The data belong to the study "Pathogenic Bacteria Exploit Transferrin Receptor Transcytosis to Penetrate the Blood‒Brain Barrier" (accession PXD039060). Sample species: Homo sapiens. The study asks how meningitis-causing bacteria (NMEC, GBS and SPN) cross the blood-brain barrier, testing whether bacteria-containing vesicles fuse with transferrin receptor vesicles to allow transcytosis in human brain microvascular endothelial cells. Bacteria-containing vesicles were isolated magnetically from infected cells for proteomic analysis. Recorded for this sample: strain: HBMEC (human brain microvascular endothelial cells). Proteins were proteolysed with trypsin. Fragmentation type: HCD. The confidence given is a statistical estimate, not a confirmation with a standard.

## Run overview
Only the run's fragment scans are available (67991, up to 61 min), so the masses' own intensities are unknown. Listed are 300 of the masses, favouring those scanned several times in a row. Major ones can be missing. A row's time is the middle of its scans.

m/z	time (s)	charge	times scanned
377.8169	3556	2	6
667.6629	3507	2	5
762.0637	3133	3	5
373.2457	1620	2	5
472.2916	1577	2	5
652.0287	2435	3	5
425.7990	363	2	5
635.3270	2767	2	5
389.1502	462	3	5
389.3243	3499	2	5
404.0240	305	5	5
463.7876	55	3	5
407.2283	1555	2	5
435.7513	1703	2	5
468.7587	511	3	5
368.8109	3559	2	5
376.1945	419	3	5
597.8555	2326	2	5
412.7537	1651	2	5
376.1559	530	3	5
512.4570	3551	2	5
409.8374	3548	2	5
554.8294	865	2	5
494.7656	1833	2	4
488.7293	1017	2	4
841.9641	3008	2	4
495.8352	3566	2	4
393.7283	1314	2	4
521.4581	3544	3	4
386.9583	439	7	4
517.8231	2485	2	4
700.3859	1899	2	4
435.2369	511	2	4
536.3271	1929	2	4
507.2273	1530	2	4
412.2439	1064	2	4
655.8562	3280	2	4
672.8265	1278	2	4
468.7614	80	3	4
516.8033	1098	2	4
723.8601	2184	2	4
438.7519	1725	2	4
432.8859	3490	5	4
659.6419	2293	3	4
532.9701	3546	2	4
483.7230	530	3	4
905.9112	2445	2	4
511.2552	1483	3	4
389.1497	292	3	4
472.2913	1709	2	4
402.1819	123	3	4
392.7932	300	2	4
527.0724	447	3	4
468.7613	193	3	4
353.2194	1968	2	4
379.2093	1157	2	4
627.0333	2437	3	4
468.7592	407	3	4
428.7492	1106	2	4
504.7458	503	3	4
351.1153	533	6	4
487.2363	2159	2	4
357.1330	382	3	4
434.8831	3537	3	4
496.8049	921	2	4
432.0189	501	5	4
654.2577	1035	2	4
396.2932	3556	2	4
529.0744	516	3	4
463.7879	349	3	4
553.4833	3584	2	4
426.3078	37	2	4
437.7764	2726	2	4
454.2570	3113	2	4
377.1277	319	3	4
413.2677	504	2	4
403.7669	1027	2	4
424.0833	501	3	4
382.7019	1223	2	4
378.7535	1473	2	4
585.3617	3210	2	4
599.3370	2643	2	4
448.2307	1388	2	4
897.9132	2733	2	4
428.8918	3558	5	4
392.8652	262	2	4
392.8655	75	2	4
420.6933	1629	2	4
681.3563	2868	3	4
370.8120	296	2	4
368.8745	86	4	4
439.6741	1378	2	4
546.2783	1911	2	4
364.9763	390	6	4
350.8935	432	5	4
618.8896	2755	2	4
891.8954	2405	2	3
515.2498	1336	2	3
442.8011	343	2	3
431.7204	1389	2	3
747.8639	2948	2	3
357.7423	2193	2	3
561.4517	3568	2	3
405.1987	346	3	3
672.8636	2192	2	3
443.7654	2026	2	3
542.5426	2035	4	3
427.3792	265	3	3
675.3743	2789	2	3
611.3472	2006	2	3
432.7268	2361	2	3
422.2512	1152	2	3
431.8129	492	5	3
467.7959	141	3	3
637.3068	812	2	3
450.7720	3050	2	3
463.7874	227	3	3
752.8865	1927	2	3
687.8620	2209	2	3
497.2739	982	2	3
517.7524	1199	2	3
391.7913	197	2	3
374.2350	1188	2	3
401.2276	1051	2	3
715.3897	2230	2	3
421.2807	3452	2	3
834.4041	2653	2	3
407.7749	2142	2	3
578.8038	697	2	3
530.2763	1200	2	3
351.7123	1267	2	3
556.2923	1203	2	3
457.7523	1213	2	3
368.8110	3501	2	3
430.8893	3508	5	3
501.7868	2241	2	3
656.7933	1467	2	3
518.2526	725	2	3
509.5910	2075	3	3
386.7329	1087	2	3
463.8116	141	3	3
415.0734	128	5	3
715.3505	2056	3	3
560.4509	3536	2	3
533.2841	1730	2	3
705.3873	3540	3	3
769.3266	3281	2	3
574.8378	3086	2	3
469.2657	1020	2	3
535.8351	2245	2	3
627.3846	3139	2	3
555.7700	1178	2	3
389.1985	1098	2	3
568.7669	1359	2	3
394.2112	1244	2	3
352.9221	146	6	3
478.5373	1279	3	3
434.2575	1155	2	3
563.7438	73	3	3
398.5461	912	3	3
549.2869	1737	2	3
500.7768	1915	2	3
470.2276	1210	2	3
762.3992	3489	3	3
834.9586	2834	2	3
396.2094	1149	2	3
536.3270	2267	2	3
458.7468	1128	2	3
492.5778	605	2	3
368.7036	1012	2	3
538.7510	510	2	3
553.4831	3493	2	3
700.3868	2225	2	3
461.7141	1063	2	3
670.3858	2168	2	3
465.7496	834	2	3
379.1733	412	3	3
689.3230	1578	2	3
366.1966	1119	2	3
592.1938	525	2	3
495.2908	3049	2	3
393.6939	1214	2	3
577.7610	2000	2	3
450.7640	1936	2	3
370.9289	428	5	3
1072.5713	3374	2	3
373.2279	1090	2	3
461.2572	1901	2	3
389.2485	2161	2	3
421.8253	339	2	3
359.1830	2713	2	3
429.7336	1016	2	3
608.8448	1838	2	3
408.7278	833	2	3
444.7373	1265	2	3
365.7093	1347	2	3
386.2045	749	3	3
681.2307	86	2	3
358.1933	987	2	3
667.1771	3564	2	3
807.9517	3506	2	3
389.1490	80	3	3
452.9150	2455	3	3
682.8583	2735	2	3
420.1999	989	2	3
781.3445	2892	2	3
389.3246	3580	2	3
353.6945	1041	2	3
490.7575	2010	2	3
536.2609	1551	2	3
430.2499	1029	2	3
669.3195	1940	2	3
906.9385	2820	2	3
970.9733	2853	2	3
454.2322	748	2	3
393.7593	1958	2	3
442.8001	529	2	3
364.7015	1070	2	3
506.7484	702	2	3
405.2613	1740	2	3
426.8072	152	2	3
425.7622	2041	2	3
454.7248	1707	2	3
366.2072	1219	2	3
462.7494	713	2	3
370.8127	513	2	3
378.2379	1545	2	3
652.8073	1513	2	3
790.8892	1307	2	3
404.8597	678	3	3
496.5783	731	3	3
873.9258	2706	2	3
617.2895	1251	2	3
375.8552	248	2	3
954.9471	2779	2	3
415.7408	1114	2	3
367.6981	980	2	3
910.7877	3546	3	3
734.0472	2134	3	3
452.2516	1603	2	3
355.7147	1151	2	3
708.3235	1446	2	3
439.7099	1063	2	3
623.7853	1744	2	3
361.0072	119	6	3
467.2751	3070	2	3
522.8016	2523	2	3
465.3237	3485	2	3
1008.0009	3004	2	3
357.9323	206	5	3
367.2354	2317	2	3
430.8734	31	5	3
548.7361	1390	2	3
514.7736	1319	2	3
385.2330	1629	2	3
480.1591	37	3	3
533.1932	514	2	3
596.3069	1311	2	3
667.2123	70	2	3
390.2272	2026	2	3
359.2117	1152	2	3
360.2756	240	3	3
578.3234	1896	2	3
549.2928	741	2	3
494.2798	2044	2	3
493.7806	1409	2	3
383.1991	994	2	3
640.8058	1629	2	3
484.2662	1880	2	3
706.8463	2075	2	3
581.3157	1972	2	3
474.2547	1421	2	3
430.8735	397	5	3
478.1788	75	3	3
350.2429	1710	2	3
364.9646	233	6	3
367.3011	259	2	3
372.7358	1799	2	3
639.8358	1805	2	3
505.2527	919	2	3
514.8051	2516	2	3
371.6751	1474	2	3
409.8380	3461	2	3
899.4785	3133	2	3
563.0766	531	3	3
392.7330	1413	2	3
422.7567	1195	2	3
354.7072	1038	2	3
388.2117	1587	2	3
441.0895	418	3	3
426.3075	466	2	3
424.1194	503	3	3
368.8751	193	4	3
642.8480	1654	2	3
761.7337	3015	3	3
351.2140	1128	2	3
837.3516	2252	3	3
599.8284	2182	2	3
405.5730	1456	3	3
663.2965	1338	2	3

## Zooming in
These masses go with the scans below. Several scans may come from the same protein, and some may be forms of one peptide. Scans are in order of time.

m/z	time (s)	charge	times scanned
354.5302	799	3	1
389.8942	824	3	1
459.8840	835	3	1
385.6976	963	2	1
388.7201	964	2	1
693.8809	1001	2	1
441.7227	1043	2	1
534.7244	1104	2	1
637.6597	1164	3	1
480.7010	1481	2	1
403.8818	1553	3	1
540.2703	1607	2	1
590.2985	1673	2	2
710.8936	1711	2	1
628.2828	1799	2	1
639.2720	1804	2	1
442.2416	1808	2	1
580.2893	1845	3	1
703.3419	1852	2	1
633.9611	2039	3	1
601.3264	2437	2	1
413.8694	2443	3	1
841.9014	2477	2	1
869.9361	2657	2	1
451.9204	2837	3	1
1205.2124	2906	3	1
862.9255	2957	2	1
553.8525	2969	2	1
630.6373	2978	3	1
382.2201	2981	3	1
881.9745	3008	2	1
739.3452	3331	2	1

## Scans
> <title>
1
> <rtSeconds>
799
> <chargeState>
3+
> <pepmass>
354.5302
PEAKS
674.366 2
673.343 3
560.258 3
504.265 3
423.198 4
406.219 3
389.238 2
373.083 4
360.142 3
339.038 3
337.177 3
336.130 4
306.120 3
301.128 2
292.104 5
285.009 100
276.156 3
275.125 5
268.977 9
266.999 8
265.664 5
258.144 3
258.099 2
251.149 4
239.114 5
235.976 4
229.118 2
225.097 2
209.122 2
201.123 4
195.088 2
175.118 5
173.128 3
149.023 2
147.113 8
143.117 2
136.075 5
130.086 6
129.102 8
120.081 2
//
Best match: LHHGIDLEK
How sure: very high, 99%
Also possible: n/a
Source protein: Aspartate--tRNA ligase, cytoplasmic (DARS1, P14868)
Matched peaks: 129.102 y(1)-H2O, 130.086 y(1)-NH3, 147.113 y(1), 251.149 b(2), 258.144 y(2)-H2O, 276.156 y(2), 337.177 b(6)^2, 389.238 y(3), 406.219 y(7)^2, 504.265 y(4), 673.343 b(6), 674.366 y(6)

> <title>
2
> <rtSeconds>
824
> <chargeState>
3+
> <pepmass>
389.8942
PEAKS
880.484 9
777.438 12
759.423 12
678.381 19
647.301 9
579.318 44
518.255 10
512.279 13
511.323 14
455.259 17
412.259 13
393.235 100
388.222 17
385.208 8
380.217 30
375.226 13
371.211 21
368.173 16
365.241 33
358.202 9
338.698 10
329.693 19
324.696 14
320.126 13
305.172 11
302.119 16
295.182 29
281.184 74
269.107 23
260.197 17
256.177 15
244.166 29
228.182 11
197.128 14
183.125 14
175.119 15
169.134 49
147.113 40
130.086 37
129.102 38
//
Best match: RVHPVSTMIK
How sure: very high, 99%
Also possible: n/a
Source protein: L-lactate dehydrogenase A chain (LDHA, P00338)
Matched peaks: 129.102 y(1)-H2O, 130.086 y(1)-NH3, 147.113 y(1), 169.134 internal PV-CO, 197.128 internal PV, 228.182 a(2), 256.177 b(2), 260.197 y(2), 295.182 b(5)^2, 302.119 internal STM-H2O, 320.126 internal STM, 329.693 b(6)-H2O^2, 338.698 b(6)^2, 365.241 a(3), 375.226 b(3)-H2O, 380.217 b(7)-H2O^2, 385.208 internal PVST, 388.222 y(7)^2, 393.235 b(3), 579.318 y(5), 678.381 y(6), 759.423 b(7)-H2O, 777.438 b(7)

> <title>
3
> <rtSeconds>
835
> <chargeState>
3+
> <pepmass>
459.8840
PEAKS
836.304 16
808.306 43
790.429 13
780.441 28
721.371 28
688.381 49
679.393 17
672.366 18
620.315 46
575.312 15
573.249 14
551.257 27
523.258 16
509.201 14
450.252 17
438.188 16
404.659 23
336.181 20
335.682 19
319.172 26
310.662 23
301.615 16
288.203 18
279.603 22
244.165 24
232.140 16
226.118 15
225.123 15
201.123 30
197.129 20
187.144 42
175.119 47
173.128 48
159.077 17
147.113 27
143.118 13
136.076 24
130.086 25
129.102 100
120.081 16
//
Best match: TLHPDLGTDKDK plus a calcium ion in place of two protons (+37.947 Da), site not determined
How sure: low, 40%
Also possible: n/a
Source protein: L-lactate dehydrogenase A chain (LDHA, P00338), if the peptide is right
Matched peaks: 129.102 y(1)-H2O, 130.086 y(1)-NH3, 147.113 y(1), 187.144 a(2), 197.129 b(2)-H2O, 301.615 b(5)^2, 573.249 y(10)-H2O^2

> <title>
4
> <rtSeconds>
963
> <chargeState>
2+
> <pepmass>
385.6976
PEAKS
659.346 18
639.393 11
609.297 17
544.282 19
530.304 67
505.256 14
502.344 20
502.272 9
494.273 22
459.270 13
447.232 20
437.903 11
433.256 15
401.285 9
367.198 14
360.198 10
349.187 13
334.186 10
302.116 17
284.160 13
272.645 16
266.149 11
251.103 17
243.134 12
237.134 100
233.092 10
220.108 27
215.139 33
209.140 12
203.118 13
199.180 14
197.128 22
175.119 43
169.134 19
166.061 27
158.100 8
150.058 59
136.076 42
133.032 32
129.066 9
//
Best match: VHPVSTM
How sure: very high, 98%
Also possible: n/a
Source protein: L-lactate dehydrogenase A chain (LDHA, P00338) (or a close relative)
Matched peaks: 150.058 y(1), 209.140 a(2), 233.092 y(2)-H2O, 237.134 b(2), 251.103 y(2), 266.149 internal PVS-H2O, 284.160 internal PVS, 334.186 b(3), 433.256 b(4), 502.272 b(5)-H2O

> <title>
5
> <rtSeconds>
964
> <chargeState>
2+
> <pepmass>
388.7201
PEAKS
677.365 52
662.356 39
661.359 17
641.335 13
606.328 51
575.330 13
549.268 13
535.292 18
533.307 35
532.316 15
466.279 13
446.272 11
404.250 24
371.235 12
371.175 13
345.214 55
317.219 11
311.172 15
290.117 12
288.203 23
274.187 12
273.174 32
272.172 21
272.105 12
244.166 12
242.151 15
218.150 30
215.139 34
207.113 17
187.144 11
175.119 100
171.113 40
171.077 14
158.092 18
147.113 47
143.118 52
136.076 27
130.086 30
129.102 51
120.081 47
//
Best match: VAAMSVAK
How sure: very high, 99%
Also possible: n/a
Source protein: Pre-mRNA-splicing factor ATP-dependent RNA helicase PRP16 (DHX38, Q92620) (or a close relative)
Matched peaks: 129.102 y(1)-H2O, 130.086 y(1)-NH3, 143.118 a(2), 147.113 y(1), 171.113 b(2), 218.150 y(2), 242.151 b(3), 272.105 internal AMS-H2O, 290.117 internal AMS, 317.219 y(3), 404.250 y(4), 535.292 y(5), 606.328 y(6), 677.365 y(7)

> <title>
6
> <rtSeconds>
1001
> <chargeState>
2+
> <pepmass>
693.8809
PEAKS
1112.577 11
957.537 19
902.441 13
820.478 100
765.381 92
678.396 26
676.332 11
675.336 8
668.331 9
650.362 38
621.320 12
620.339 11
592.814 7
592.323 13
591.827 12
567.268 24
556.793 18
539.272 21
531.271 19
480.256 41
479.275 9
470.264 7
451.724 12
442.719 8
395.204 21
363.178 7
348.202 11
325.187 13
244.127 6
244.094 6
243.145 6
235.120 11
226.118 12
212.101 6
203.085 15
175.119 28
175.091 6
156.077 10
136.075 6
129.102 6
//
Best match: FGPQHPAAHGVLR
How sure: moderate, 70%
Also possible: n/a
Source protein: NADH dehydrogenase [ubiquinone] iron-sulfur protein 2, mitochondrial (NDUFS2, O75306), if the peptide is right
Matched peaks: 175.119 y(1), 363.178 internal PQH, 479.275 y(9)^2, 539.272 a(5), 567.268 b(5), 591.827 y(11)^2, 592.323 y(11)^2 isotope, 620.339 y(12)^2, 820.478 y(8), 957.537 y(9)

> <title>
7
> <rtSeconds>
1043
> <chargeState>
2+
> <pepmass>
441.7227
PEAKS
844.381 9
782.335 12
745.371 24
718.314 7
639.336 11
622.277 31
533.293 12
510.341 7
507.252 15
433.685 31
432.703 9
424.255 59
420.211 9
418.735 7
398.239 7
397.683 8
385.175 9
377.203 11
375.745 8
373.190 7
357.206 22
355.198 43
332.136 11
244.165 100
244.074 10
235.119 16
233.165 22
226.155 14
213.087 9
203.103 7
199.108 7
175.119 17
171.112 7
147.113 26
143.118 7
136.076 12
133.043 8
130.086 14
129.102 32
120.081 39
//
Best match: HPDLGTDK
How sure: very high, 99%
Also possible: n/a
Source protein: L-lactate dehydrogenase A chain (LDHA, P00338)
Matched peaks: 129.102 y(1)-H2O, 130.086 y(1)-NH3, 147.113 y(1), 235.119 b(2), 332.136 b(3)-H2O, 373.190 y(7)^2, 420.211 y(4), 533.293 y(5), 718.314 b(7)-H2O, 745.371 y(7)

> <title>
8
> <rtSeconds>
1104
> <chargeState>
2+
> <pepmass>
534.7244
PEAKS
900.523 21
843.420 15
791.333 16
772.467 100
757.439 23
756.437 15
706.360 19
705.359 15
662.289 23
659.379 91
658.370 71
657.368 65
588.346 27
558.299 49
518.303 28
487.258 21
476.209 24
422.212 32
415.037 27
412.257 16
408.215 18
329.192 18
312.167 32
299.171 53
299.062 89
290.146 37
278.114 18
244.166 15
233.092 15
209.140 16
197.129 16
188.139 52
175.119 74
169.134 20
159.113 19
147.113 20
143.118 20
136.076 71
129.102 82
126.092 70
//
Best match: YNEWADDR
How sure: very high, 99%
Also possible: n/a
Source protein: Pre-mRNA-splicing factor ATP-dependent RNA helicase PRP16 (DHX38, Q92620)
Matched peaks: 136.076 immonium Y, 175.119 y(1), 278.114 b(2), 290.146 y(2), 476.209 y(4), 662.289 y(5), 791.333 y(6)
Another precursor seems to contribute: KLDYGQHVVAGTPGR/3 at m/z 533.29, with 329.192 y(3), 558.299 y(6), 657.368 y(7), 705.359 b(6), 756.437 y(8)

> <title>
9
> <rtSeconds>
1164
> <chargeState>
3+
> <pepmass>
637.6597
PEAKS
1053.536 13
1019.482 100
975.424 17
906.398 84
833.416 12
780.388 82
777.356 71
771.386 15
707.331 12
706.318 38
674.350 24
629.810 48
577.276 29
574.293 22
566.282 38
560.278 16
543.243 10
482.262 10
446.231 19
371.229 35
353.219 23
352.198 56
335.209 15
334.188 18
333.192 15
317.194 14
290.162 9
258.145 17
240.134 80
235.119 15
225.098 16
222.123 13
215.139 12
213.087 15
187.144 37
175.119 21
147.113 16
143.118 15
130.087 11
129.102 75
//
Best match: TLHPDLGTDKDKEQWK
How sure: high, 90%
Also possible: n/a
Source protein: L-lactate dehydrogenase A chain (LDHA, P00338)
Matched peaks: 129.102 y(1)-H2O, 130.087 y(1)-NH3, 147.113 y(1), 187.144 a(2), 215.139 b(2), 333.192 y(2), 334.188 b(3)-H2O, 352.198 b(3), 566.282 y(14)^3, 674.350 y(11)^2, 771.386 y(13)-H2O^2, 780.388 y(13)^2, 833.416 y(6)

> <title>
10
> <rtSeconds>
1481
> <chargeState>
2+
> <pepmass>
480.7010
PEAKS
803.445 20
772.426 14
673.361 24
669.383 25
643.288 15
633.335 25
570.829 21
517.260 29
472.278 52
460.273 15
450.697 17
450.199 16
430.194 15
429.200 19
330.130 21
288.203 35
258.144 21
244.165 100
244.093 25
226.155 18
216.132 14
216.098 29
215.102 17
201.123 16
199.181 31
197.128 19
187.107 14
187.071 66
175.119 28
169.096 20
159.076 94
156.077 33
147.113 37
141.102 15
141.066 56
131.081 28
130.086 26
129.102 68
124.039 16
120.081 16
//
Best match: GEMMDLQH
How sure: very low, 30%
Also possible: n/a
Source protein: L-lactate dehydrogenase A chain (LDHA, P00338) (or a close relative), if the peptide is right
Matched peaks: 156.077 y(1), 159.076 a(2), 187.071 b(2), 643.288 y(5)

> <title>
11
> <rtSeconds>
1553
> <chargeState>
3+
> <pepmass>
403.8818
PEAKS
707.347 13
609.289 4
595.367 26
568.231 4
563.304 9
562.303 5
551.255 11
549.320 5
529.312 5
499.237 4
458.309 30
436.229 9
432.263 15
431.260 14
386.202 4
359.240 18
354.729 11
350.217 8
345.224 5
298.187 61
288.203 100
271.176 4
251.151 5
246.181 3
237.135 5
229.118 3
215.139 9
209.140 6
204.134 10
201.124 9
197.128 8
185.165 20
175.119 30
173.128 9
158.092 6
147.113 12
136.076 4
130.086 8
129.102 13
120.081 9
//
Best match: IVDDHTPWVK
How sure: high, 90%
Also possible: n/a
Source protein: Putative lipid scramblase CLPTM1 (CLPTM1, O96005)
Matched peaks: 129.102 y(1)-H2O, 130.086 y(1)-NH3, 147.113 y(1), 185.165 a(2), 246.181 y(2), 432.263 y(3), 499.237 y(8)^2, 529.312 y(4)

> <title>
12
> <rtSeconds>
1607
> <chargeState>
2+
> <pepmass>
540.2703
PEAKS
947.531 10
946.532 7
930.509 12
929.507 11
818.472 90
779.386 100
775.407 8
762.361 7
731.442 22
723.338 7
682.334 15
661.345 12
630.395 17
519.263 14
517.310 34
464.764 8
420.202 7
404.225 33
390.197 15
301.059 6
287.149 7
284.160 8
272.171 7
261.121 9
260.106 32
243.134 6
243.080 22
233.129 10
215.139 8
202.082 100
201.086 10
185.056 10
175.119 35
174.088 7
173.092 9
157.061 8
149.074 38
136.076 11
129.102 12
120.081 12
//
Best match: SNVPYVMNR
How sure: very high, 99%
Also possible: n/a
Source protein: Acetyl-CoA acetyltransferase, mitochondrial (ACAT1, P24752)
Matched peaks: 136.076 immonium Y, 174.088 a(2), 175.119 y(1), 185.056 b(2)-NH3, 202.082 b(2), 233.129 internal PY-CO, 261.121 internal PY, 390.197 y(6)^2, 420.202 y(3), 682.334 y(5), 762.361 y(6)-NH3, 779.386 y(6)

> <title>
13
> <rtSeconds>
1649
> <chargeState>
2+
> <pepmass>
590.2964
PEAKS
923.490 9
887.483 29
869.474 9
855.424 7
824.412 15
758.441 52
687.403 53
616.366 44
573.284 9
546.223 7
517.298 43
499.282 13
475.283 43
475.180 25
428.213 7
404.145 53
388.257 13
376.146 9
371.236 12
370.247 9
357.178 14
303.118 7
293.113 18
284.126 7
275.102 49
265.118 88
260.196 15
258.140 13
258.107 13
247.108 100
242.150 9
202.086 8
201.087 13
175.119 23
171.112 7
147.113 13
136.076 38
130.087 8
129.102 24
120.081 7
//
Best match: EYEAAVEQLK
How sure: high, 90%
Also possible: n/a
Source protein: ATPase family AAA domain-containing protein 3A (ATAD3A, Q9NVI7) (or a close relative)
Matched peaks: 129.102 y(1)-H2O, 130.087 y(1)-NH3, 136.076 immonium Y, 147.113 y(1), 171.112 internal AV, 201.087 internal EA, 242.150 internal QL, 258.107 internal EQ, 260.196 y(2), 265.118 a(2), 275.102 b(2)-H2O, 293.113 b(2), 357.178 internal VEQ, 370.247 y(3)-H2O, 388.257 y(3), 404.145 b(3)-H2O, 428.213 internal AVEQ, 475.180 b(4)-H2O, 499.282 y(4)-H2O, 517.298 y(4), 546.223 b(5)-H2O, 616.366 y(5), 687.403 y(6), 758.441 y(7), 869.474 y(8)-H2O, 887.483 y(8)

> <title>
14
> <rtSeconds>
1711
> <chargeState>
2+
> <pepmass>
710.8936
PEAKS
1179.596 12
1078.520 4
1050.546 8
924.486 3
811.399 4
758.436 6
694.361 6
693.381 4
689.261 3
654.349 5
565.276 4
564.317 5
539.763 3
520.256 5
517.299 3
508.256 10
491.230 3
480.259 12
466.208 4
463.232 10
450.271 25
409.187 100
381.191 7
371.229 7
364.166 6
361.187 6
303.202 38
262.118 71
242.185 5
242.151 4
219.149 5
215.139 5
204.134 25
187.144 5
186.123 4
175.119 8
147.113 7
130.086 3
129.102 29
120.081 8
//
Relative to scan 13, the neutral mass is about 241.19 Da heavier. Shared peaks include that scan's y(1), y(4) and y(7).
Best match: LKEYEAAVEQLK
How sure: high, 90%
Also possible: n/a
Source protein: ATPase family AAA domain-containing protein 3A (ATAD3A, Q9NVI7) (or a close relative)
Matched peaks: 129.102 y(1)-H2O, 130.086 y(1)-NH3, 147.113 y(1), 242.185 b(2), 371.229 b(3), 508.256 b(9)-H2O^2, 517.299 y(4), 654.349 y(11)^2, 758.436 y(7), 1050.546 y(9), 1179.596 y(10)

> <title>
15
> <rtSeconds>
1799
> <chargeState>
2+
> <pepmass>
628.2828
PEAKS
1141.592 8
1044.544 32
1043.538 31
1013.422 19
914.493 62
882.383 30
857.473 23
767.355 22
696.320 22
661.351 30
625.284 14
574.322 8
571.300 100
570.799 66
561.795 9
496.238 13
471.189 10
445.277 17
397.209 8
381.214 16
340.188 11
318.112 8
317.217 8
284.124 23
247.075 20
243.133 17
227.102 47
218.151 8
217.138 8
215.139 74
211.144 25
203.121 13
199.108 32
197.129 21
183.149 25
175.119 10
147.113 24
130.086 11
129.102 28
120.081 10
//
Best match: EIMDAAEDYAK
How sure: very high, 99%
Also possible: n/a
Source protein: Aspartate--tRNA ligase, cytoplasmic (DARS1, P14868)
Matched peaks: 129.102 y(1)-H2O, 130.086 y(1)-NH3, 147.113 y(1), 215.139 a(2), 218.151 y(2), 243.133 b(2), 318.112 internal MDA, 381.214 y(3), 471.189 b(4)-H2O, 496.238 y(4), 625.284 y(5), 696.320 y(6), 767.355 y(7), 882.383 y(8), 1013.422 y(9)
Another precursor seems to contribute: LPEGPVSEGAGLK/2 at m/z 627.34, with 211.144 b(2), 317.217 y(3), 340.188 b(3), 397.209 b(4), 445.277 y(5), 574.322 y(6), 661.351 y(7), 857.473 y(9), 914.493 y(10), 1043.538 y(11)

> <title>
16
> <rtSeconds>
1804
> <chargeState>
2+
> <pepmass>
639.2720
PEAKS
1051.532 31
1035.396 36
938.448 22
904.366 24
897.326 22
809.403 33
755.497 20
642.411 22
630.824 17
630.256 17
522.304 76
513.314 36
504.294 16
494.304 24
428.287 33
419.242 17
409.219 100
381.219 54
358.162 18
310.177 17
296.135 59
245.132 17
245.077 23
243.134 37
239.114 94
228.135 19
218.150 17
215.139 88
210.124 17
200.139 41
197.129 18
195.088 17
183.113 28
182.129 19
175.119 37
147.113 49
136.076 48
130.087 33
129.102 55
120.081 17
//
Against scan 15, the neutral mass is about 21.98 Da heavier. Recurring here: that scan's b(2), y(1) and y(2). Moved by the same mass: scan 15's y(8) to 904.366.
Best match: EIMDAAEDYAK + a sodium ion in place of a proton (+21.982 Da) (site open)
How sure: high, 90%
Also possible: n/a
Source protein: Aspartate--tRNA ligase, cytoplasmic (DARS1, P14868)
Matched peaks: 129.102 y(1)-H2O, 130.087 y(1)-NH3, 136.076 immonium Y, 147.113 y(1), 200.139 y(2)-H2O, 215.139 a(2), 218.150 y(2), 243.134 b(2), 897.326 b(8), 904.366 y(8)

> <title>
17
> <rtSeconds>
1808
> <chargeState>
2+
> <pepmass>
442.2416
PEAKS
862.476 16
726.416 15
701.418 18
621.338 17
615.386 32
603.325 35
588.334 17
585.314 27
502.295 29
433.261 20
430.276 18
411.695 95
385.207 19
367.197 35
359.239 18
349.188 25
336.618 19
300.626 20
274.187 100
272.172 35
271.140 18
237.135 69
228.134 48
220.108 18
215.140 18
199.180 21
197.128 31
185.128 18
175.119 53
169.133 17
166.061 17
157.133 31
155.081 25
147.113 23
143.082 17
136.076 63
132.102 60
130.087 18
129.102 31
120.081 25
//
Best match: VHPVSTMI
How sure: very high, 98%
Also possible: n/a
Source protein: L-lactate dehydrogenase A chain (LDHA, P00338)
Matched peaks: 132.102 y(1), 237.135 b(2), 433.261 b(4), 603.325 b(6)-H2O, 621.338 b(6)

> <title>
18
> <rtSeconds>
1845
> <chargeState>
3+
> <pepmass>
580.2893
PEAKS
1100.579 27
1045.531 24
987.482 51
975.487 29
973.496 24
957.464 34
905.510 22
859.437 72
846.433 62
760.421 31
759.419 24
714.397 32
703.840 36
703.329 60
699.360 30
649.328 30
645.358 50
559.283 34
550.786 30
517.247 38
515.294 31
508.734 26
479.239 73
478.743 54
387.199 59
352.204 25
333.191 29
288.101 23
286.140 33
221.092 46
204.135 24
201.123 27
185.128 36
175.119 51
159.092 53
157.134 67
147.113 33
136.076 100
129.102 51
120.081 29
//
Best match: YGISSMIQSQEKPDR
How sure: very high, 99%
Also possible: n/a
Source protein: Aspartate--tRNA ligase, cytoplasmic (DARS1, P14868)
Matched peaks: 136.076 immonium Y, 175.119 y(1), 221.092 b(2), 387.199 y(3), 515.294 y(4), 550.786 y(9)^2, 703.329 y(12)^2, 859.437 y(7), 987.482 y(8), 1100.579 y(9)

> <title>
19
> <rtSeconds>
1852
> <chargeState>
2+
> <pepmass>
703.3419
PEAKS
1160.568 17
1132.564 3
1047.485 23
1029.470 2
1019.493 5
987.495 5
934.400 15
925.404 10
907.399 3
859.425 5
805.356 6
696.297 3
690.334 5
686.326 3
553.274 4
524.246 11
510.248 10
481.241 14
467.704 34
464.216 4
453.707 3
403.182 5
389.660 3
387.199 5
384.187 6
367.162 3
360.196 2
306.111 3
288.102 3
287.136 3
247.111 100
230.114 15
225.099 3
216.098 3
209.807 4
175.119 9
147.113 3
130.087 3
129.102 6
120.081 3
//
Compared with scan 18, the neutral mass is about 333.18 Da lighter. The peaks in common include scan 18's y(1), y(3), y(7) and y(8).
Best match: SSMIQSQEKPDR
How sure: moderate, 70%
Also possible: n/a
Source protein: Aspartate--tRNA ligase, cytoplasmic (DARS1, P14868), if the peptide is right
Matched peaks: 175.119 y(1), 288.102 b(3)-H2O, 306.111 b(3), 387.199 y(3), 510.248 b(9)^2, 859.425 y(7), 987.495 y(8), 1019.493 b(9)

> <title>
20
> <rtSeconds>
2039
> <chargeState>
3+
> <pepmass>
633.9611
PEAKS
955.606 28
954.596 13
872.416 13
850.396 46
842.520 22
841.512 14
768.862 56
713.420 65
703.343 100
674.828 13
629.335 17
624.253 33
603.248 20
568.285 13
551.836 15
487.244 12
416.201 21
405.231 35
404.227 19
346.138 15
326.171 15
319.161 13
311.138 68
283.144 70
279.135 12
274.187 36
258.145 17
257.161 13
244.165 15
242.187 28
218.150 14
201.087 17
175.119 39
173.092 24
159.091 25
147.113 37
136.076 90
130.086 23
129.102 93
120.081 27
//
Best match: EAYMGNVLQGGEGQAPTR with a sodium ion in place of a proton (+21.982 Da); the site is not settled
How sure: low, 40%
Also possible: n/a
Source protein: Acetyl-CoA acetyltransferase, mitochondrial (ACAT1, P24752), if the peptide is right
Matched peaks: 136.076 immonium Y, 173.092 a(2), 175.119 y(1), 201.087 b(2), 346.138 b(3)-H2O, 629.335 y(6), 674.828 y(13)^2, 703.343 y(14)^2, 768.862 y(15)^2, 850.396 y(16)^2

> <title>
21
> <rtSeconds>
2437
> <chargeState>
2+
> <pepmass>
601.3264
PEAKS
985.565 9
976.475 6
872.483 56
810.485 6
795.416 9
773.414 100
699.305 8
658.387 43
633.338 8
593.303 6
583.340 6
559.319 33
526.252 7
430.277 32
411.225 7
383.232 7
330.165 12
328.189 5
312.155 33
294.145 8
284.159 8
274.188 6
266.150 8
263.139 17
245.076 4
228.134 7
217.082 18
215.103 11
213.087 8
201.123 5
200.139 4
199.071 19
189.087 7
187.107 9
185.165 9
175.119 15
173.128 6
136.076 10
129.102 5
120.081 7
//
Best match: ESIVDVEGVVR
How sure: very high, 99%
Also possible: n/a
Source protein: Aspartate--tRNA ligase, cytoplasmic (DARS1, P14868)
Matched peaks: 173.128 internal SI-CO, 175.119 y(1), 187.107 internal VD-CO, 189.087 a(2), 199.071 b(2)-H2O, 201.123 internal SI, 215.103 internal VD, 217.082 b(2), 274.188 y(2), 312.155 b(3)-H2O, 328.189 internal IVD, 330.165 b(3), 411.225 b(4)-H2O, 430.277 y(4), 526.252 b(5)-H2O, 559.319 y(5), 658.387 y(6), 773.414 y(7), 872.483 y(8), 985.565 y(9)

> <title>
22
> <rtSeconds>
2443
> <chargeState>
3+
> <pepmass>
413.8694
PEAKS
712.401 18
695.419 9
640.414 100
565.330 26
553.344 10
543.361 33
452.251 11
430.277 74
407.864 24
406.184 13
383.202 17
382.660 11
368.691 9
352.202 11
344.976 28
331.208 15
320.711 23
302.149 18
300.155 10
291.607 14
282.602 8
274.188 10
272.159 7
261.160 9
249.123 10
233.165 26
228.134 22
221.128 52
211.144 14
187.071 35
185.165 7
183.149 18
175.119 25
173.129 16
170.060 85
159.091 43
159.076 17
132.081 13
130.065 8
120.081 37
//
Best match: ESIVDVEGVVR plus a calcium ion in place of two protons (+37.947 Da), site not determined
How sure: low, 40%
Also possible: n/a
Source protein: Aspartate--tRNA ligase, cytoplasmic (DARS1, P14868), if the peptide is right
Matched peaks: 175.119 y(1), 274.188 y(2), 406.184 y(7)^2, 407.864 p-H2O^3, 430.277 y(4)

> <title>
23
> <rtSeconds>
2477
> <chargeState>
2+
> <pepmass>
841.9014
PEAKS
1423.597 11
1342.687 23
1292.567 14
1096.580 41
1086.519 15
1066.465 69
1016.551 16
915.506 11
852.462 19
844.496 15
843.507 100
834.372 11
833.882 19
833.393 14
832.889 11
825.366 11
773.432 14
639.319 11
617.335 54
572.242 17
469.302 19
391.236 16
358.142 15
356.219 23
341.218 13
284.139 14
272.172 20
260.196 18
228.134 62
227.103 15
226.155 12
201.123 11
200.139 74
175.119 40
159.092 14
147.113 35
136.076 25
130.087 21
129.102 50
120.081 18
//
Best match: NLLTGETEADPEMIK with a sodium ion in place of a proton (+21.982 Da); the site is not settled
How sure: high, 90%
Also possible: n/a
Source protein: Putative lipid scramblase CLPTM1 (CLPTM1, O96005)
Matched peaks: 129.102 y(1)-H2O, 130.087 y(1)-NH3, 147.113 y(1), 200.139 a(2), 227.103 internal PE, 228.134 b(2), 260.196 y(2), 341.218 b(3), 358.142 internal PEM, 391.236 y(3), 617.335 y(5), 825.366 y(7), 832.889 p-H2O^2, 833.393 p-NH3^2, 1066.465 b(10), 1292.567 b(12), 1423.597 b(13)

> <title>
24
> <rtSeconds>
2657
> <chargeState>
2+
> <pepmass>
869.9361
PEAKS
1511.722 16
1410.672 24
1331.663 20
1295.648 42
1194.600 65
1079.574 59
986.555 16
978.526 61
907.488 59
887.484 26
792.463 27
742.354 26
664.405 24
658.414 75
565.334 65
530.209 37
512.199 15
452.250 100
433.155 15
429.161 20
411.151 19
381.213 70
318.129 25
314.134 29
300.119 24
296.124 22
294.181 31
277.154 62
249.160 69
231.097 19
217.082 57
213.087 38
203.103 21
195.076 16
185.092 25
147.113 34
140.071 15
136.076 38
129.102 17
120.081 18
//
Best match: LYMTDEVNDPSLTIK
How sure: high, 90%
Also possible: n/a
Source protein: Cytochrome c oxidase subunit 2 (MT-CO2, P00403)
Matched peaks: 129.102 y(1)-H2O, 136.076 immonium Y, 147.113 y(1), 249.160 a(2), 277.154 b(2), 300.119 internal DPS, 658.414 y(6), 887.484 y(8), 986.555 y(9), 1331.663 y(12)

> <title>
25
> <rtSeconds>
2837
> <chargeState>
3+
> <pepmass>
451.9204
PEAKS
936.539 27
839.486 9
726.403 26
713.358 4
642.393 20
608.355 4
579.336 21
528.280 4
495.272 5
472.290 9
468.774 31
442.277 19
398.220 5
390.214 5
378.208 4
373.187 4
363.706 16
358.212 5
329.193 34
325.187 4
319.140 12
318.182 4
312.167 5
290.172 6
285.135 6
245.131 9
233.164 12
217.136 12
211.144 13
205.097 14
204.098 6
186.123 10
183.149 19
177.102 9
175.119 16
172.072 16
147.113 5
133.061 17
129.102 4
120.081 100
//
Best match: FGNVPIFHIPGR
How sure: very high, 99%
Also possible: n/a
Source protein: Pre-mRNA-splicing factor ATP-dependent RNA helicase PRP16 (DHX38, Q92620)
Matched peaks: 120.081 immonium F, 172.072 internal GN, 175.119 y(1), 177.102 a(2), 183.149 internal PI-CO, 205.097 b(2), 211.144 internal PI, 285.135 internal FH, 290.172 y(5)^2, 312.167 y(3)-NH3, 319.140 b(3), 329.193 y(3), 358.212 internal PIF, 363.706 y(6)^2, 398.220 internal IFH, 442.277 y(4), 468.774 y(8)^2, 495.272 internal PIFH, 579.336 y(5), 608.355 internal PIFHI, 726.403 y(6), 839.486 y(7), 936.539 y(8)

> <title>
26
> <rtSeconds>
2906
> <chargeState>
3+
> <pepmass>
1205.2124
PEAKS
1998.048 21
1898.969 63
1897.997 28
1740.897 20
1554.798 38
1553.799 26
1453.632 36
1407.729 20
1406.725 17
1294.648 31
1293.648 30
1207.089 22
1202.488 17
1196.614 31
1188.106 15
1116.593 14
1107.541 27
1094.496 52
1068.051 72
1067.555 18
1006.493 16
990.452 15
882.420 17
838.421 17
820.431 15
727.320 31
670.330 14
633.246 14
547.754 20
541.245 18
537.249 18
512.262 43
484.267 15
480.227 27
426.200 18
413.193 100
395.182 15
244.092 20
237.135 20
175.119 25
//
Best match: ATIPGPPMGPGPAMGPEGAANMGTPMMPDNGAVHNDR
How sure: low, 60%
Also possible: n/a
Source protein: Paraspeckle component 1 (PSPC1, Q8WXF1), if the peptide is right
Matched peaks: 175.119 y(1), 541.245 y(4), 547.754 y(10)^2, 727.320 y(13)^2, 882.420 y(8), 1094.496 y(10), 1453.632 y(13)

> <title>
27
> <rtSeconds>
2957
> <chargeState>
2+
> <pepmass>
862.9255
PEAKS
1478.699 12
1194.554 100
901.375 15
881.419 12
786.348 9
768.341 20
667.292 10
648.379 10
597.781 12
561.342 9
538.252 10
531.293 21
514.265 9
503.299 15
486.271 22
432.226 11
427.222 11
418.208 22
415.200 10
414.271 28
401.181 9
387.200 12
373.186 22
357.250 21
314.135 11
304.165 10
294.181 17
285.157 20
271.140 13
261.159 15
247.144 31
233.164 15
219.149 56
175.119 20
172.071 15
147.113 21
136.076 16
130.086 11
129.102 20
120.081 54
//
Best match: FVGNLPTDITEEDFK
How sure: very high, 99%
Also possible: n/a
Source protein: Paraspeckle component 1 (PSPC1, Q8WXF1)
Matched peaks: 120.081 immonium F, 129.102 y(1)-H2O, 130.086 y(1)-NH3, 147.113 y(1), 172.071 internal GN, 219.149 a(2), 247.144 b(2), 271.140 internal VGN, 285.157 internal GNL, 294.181 y(2), 304.165 b(3), 314.135 internal PTD, 401.181 b(4)-NH3, 418.208 b(4), 427.222 internal LPTD, 503.299 a(5), 514.265 b(5)-NH3, 531.293 b(5), 538.252 y(4), 597.781 y(10)^2, 667.292 y(5), 768.341 y(6), 881.419 y(7), 1194.554 y(10), 1478.699 y(13)

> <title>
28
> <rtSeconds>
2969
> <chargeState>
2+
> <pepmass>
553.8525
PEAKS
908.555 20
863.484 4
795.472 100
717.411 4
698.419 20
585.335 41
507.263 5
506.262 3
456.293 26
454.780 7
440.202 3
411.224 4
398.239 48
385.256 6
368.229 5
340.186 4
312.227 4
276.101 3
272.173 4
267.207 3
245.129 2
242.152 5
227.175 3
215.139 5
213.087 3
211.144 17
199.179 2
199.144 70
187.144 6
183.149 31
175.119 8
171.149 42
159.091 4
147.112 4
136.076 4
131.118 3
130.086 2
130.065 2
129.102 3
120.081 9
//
Best match: VVLPIEAPIR
How sure: very high, 99%
Also possible: n/a
Source protein: Cytochrome c oxidase subunit 2 (MT-CO2, P00403)
Matched peaks: 171.149 a(2), 175.119 y(1), 183.149 internal LP-CO, 199.144 b(2), 211.144 internal LP, 312.227 b(3), 340.186 internal PIE, 368.229 y(3)-NH3, 385.256 y(3), 398.239 y(7)^2, 411.224 internal PIEA, 454.780 y(8)^2, 456.293 y(4), 585.335 y(5), 698.419 y(6), 795.472 y(7), 908.555 y(8)

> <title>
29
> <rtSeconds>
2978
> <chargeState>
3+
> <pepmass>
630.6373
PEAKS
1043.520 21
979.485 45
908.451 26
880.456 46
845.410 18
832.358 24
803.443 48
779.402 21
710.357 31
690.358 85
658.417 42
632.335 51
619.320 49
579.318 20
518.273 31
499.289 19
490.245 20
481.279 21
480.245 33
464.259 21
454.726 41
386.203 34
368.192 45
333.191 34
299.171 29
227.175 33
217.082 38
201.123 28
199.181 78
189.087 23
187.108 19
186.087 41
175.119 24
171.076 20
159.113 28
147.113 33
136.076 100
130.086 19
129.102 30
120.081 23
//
Best match: ILYMTDEVNDPSLTIK + a calcium ion in place of two protons (+37.947 Da) (site open)
How sure: low, 40%
Also possible: n/a
Source protein: Cytochrome c oxidase subunit 2 (MT-CO2, P00403), if the peptide is right
Matched peaks: 129.102 y(1)-H2O, 130.086 y(1)-NH3, 136.076 immonium Y, 147.113 y(1), 199.181 a(2), 227.175 b(2), 658.417 y(6), 832.358 y(14)^2

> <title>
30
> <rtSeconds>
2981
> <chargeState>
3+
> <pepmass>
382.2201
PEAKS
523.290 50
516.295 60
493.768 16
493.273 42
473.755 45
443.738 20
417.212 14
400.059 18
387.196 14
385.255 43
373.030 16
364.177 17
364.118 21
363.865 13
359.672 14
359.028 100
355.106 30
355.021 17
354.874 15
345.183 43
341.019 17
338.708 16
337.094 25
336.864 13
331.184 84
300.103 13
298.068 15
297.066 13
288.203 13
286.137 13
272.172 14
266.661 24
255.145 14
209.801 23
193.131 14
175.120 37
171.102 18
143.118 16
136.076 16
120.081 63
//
Against scan 28, this peptide measures about 37.95 Da heavier. Shared peaks include scan 28's y(1) and y(3). Shifted by that mass, divided by the ion's charge: scan 28's y(7)^2 to 417.212, y(8)^2 to 473.755.
Best match: VVLPIEAPIR with a calcium ion in place of two protons (+37.947 Da); the site is not settled
How sure: high, 90%
Also possible: n/a
Source protein: Cytochrome c oxidase subunit 2 (MT-CO2, P00403)
Matched peaks: 175.120 y(1), 193.131 y(3)^2, 288.203 y(2), 385.255 y(3), 417.212 y(7)^2, 473.755 y(8)^2, 523.290 y(9)^2

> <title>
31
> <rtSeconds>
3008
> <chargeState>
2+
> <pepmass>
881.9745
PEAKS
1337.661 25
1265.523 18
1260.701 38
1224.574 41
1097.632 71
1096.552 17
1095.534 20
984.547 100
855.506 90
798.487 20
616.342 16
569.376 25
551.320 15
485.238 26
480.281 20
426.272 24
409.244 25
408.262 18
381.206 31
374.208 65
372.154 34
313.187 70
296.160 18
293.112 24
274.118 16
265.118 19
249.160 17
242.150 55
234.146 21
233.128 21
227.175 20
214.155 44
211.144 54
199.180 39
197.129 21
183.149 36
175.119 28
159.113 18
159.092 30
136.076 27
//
Best match: EYPLYIEGGATPVVVR
How sure: very high, 99%
Also possible: n/a
Source protein: FERM domain-containing protein 4A (FRMD4A, Q9P2Q2)
Matched peaks: 136.076 immonium Y, 175.119 y(1), 265.118 a(2), 293.112 b(2), 372.154 b(3)-H2O, 374.208 internal YPL, 485.238 b(4)-H2O, 569.376 y(5), 798.487 y(8), 855.506 y(9), 984.547 y(10), 1097.632 y(11), 1260.701 y(12)

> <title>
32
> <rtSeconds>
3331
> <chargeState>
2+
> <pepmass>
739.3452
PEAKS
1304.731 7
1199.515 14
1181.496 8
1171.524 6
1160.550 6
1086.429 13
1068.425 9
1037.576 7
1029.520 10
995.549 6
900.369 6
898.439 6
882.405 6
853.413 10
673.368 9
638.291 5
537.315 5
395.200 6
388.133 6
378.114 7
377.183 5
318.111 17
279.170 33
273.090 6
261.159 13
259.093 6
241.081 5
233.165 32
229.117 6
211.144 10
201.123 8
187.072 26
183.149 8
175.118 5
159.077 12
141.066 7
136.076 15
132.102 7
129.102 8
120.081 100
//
Best match: GEMMDLQHGSLFL
How sure: very high, 99%
Also possible: n/a
Source protein: L-lactate dehydrogenase A chain (LDHA, P00338) (or a close relative)
Matched peaks: 120.081 immonium F, 132.102 y(1), 159.077 a(2), 187.072 b(2), 201.123 internal SL, 229.117 internal DL, 261.159 y(2)-H2O, 279.170 y(2), 318.111 b(3), 378.114 internal MMD, 673.368 y(6), 1029.520 y(9), 1068.425 b(10)-H2O, 1086.429 b(10), 1171.524 a(11), 1181.496 b(11)-H2O, 1199.515 b(11)

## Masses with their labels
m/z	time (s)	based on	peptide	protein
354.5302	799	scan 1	LHHGIDLEK	DARS1
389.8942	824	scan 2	RVHPVSTMIK	LDHA
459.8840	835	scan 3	TLHPDLGTDKDK and a calcium ion in place of two protons (+37.947 Da), position not fixed by the fragments (only a guess)	LDHA, if the peptide is right
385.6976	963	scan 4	VHPVSTM	LDHA (or a close relative)
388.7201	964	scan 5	VAAMSVAK	DHX38 (or a close relative)
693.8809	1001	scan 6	FGPQHPAAHGVLR (uncertain)	NDUFS2, if the peptide is right
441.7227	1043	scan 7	HPDLGTDK	LDHA
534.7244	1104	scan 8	YNEWADDR	DHX38
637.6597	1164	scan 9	TLHPDLGTDKDKEQWK	LDHA
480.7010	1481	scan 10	GEMMDLQH (only a guess)	LDHA (or a close relative), if the peptide is right
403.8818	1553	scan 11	IVDDHTPWVK	CLPTM1
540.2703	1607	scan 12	SNVPYVMNR	ACAT1
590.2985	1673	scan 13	EYEAAVEQLK	ATAD3A (or a close relative)
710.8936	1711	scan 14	LKEYEAAVEQLK	ATAD3A (or a close relative)
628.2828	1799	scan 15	EIMDAAEDYAK	DARS1
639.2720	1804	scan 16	EIMDAAEDYAK, carrying a sodium ion in place of a proton (+21.982 Da) at an undetermined site	DARS1
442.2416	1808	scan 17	VHPVSTMI	LDHA
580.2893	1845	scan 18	YGISSMIQSQEKPDR	DARS1
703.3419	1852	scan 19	SSMIQSQEKPDR (uncertain)	DARS1, if the peptide is right
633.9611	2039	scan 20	EAYMGNVLQGGEGQAPTR + a sodium ion in place of a proton (+21.982 Da) (site open) (only a guess)	ACAT1, if the peptide is right
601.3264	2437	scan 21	ESIVDVEGVVR	DARS1
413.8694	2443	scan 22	ESIVDVEGVVR, carrying a calcium ion in place of two protons (+37.947 Da) at an undetermined site (only a guess)	DARS1, if the peptide is right
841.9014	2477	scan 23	NLLTGETEADPEMIK + a sodium ion in place of a proton (+21.982 Da) (site open)	CLPTM1
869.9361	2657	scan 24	LYMTDEVNDPSLTIK	MT-CO2
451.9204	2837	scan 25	FGNVPIFHIPGR	DHX38
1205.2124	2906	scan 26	ATIPGPPMGPGPAMGPEGAANMGTPMMPDNGAVHNDR (uncertain)	PSPC1, if the peptide is right
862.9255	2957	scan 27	FVGNLPTDITEEDFK	PSPC1
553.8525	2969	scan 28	VVLPIEAPIR	MT-CO2
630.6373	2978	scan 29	ILYMTDEVNDPSLTIK and a calcium ion in place of two protons (+37.947 Da), position not fixed by the fragments (only a guess)	MT-CO2, if the peptide is right
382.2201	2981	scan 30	VVLPIEAPIR with a calcium ion in place of two protons (+37.947 Da) (unlocalised)	MT-CO2
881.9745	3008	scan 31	EYPLYIEGGATPVVVR	FRMD4A
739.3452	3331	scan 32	GEMMDLQHGSLFL	LDHA (or a close relative)

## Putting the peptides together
- Scans 1, 15, 16, 18 and 21: 4 peptides of Aspartate--tRNA ligase, cytoplasmic (DARS1, P14868). These scans cover residues 16-26, 29-43, 111-121 and 443-451 of its 501 residues. Scans 19 and 22 may belong here too.
- Scans 2, 4, 7, 9, 17 and 32: 6 peptides of L-lactate dehydrogenase A chain (LDHA, P00338). These scans cover residues 60-72, 213-228 and 269-278 of its 332 residues. 2 of the peptides could also come from a close relative. Scans 3 and 10 may belong here too.
- Scans 5, 8 and 25: 3 peptides of Pre-mRNA-splicing factor ATP-dependent RNA helicase PRP16 (DHX38, Q92620). These scans cover residues 274-281, 588-595 and 696-707 of its 1227 residues. 1 of the peptides could also come from a close relative.
- Scans 11 and 23: 2 peptides of Putative lipid scramblase CLPTM1 (CLPTM1, O96005). These scans cover residues 210-224 and 246-255 of its 669 residues.
- Scans 13 and 14: 2 peptides of ATPase family AAA domain-containing protein 3A (ATAD3A, Q9NVI7). These scans cover residues 93-104 of its 586 residues. Each could also come from a close relative.
- Scans 24, 28 and 30: 2 peptides of Cytochrome c oxidase subunit 2 (MT-CO2, P00403). These scans cover residues 84-98 and 142-151 of its 227 residues. Scan 29 may belong here too.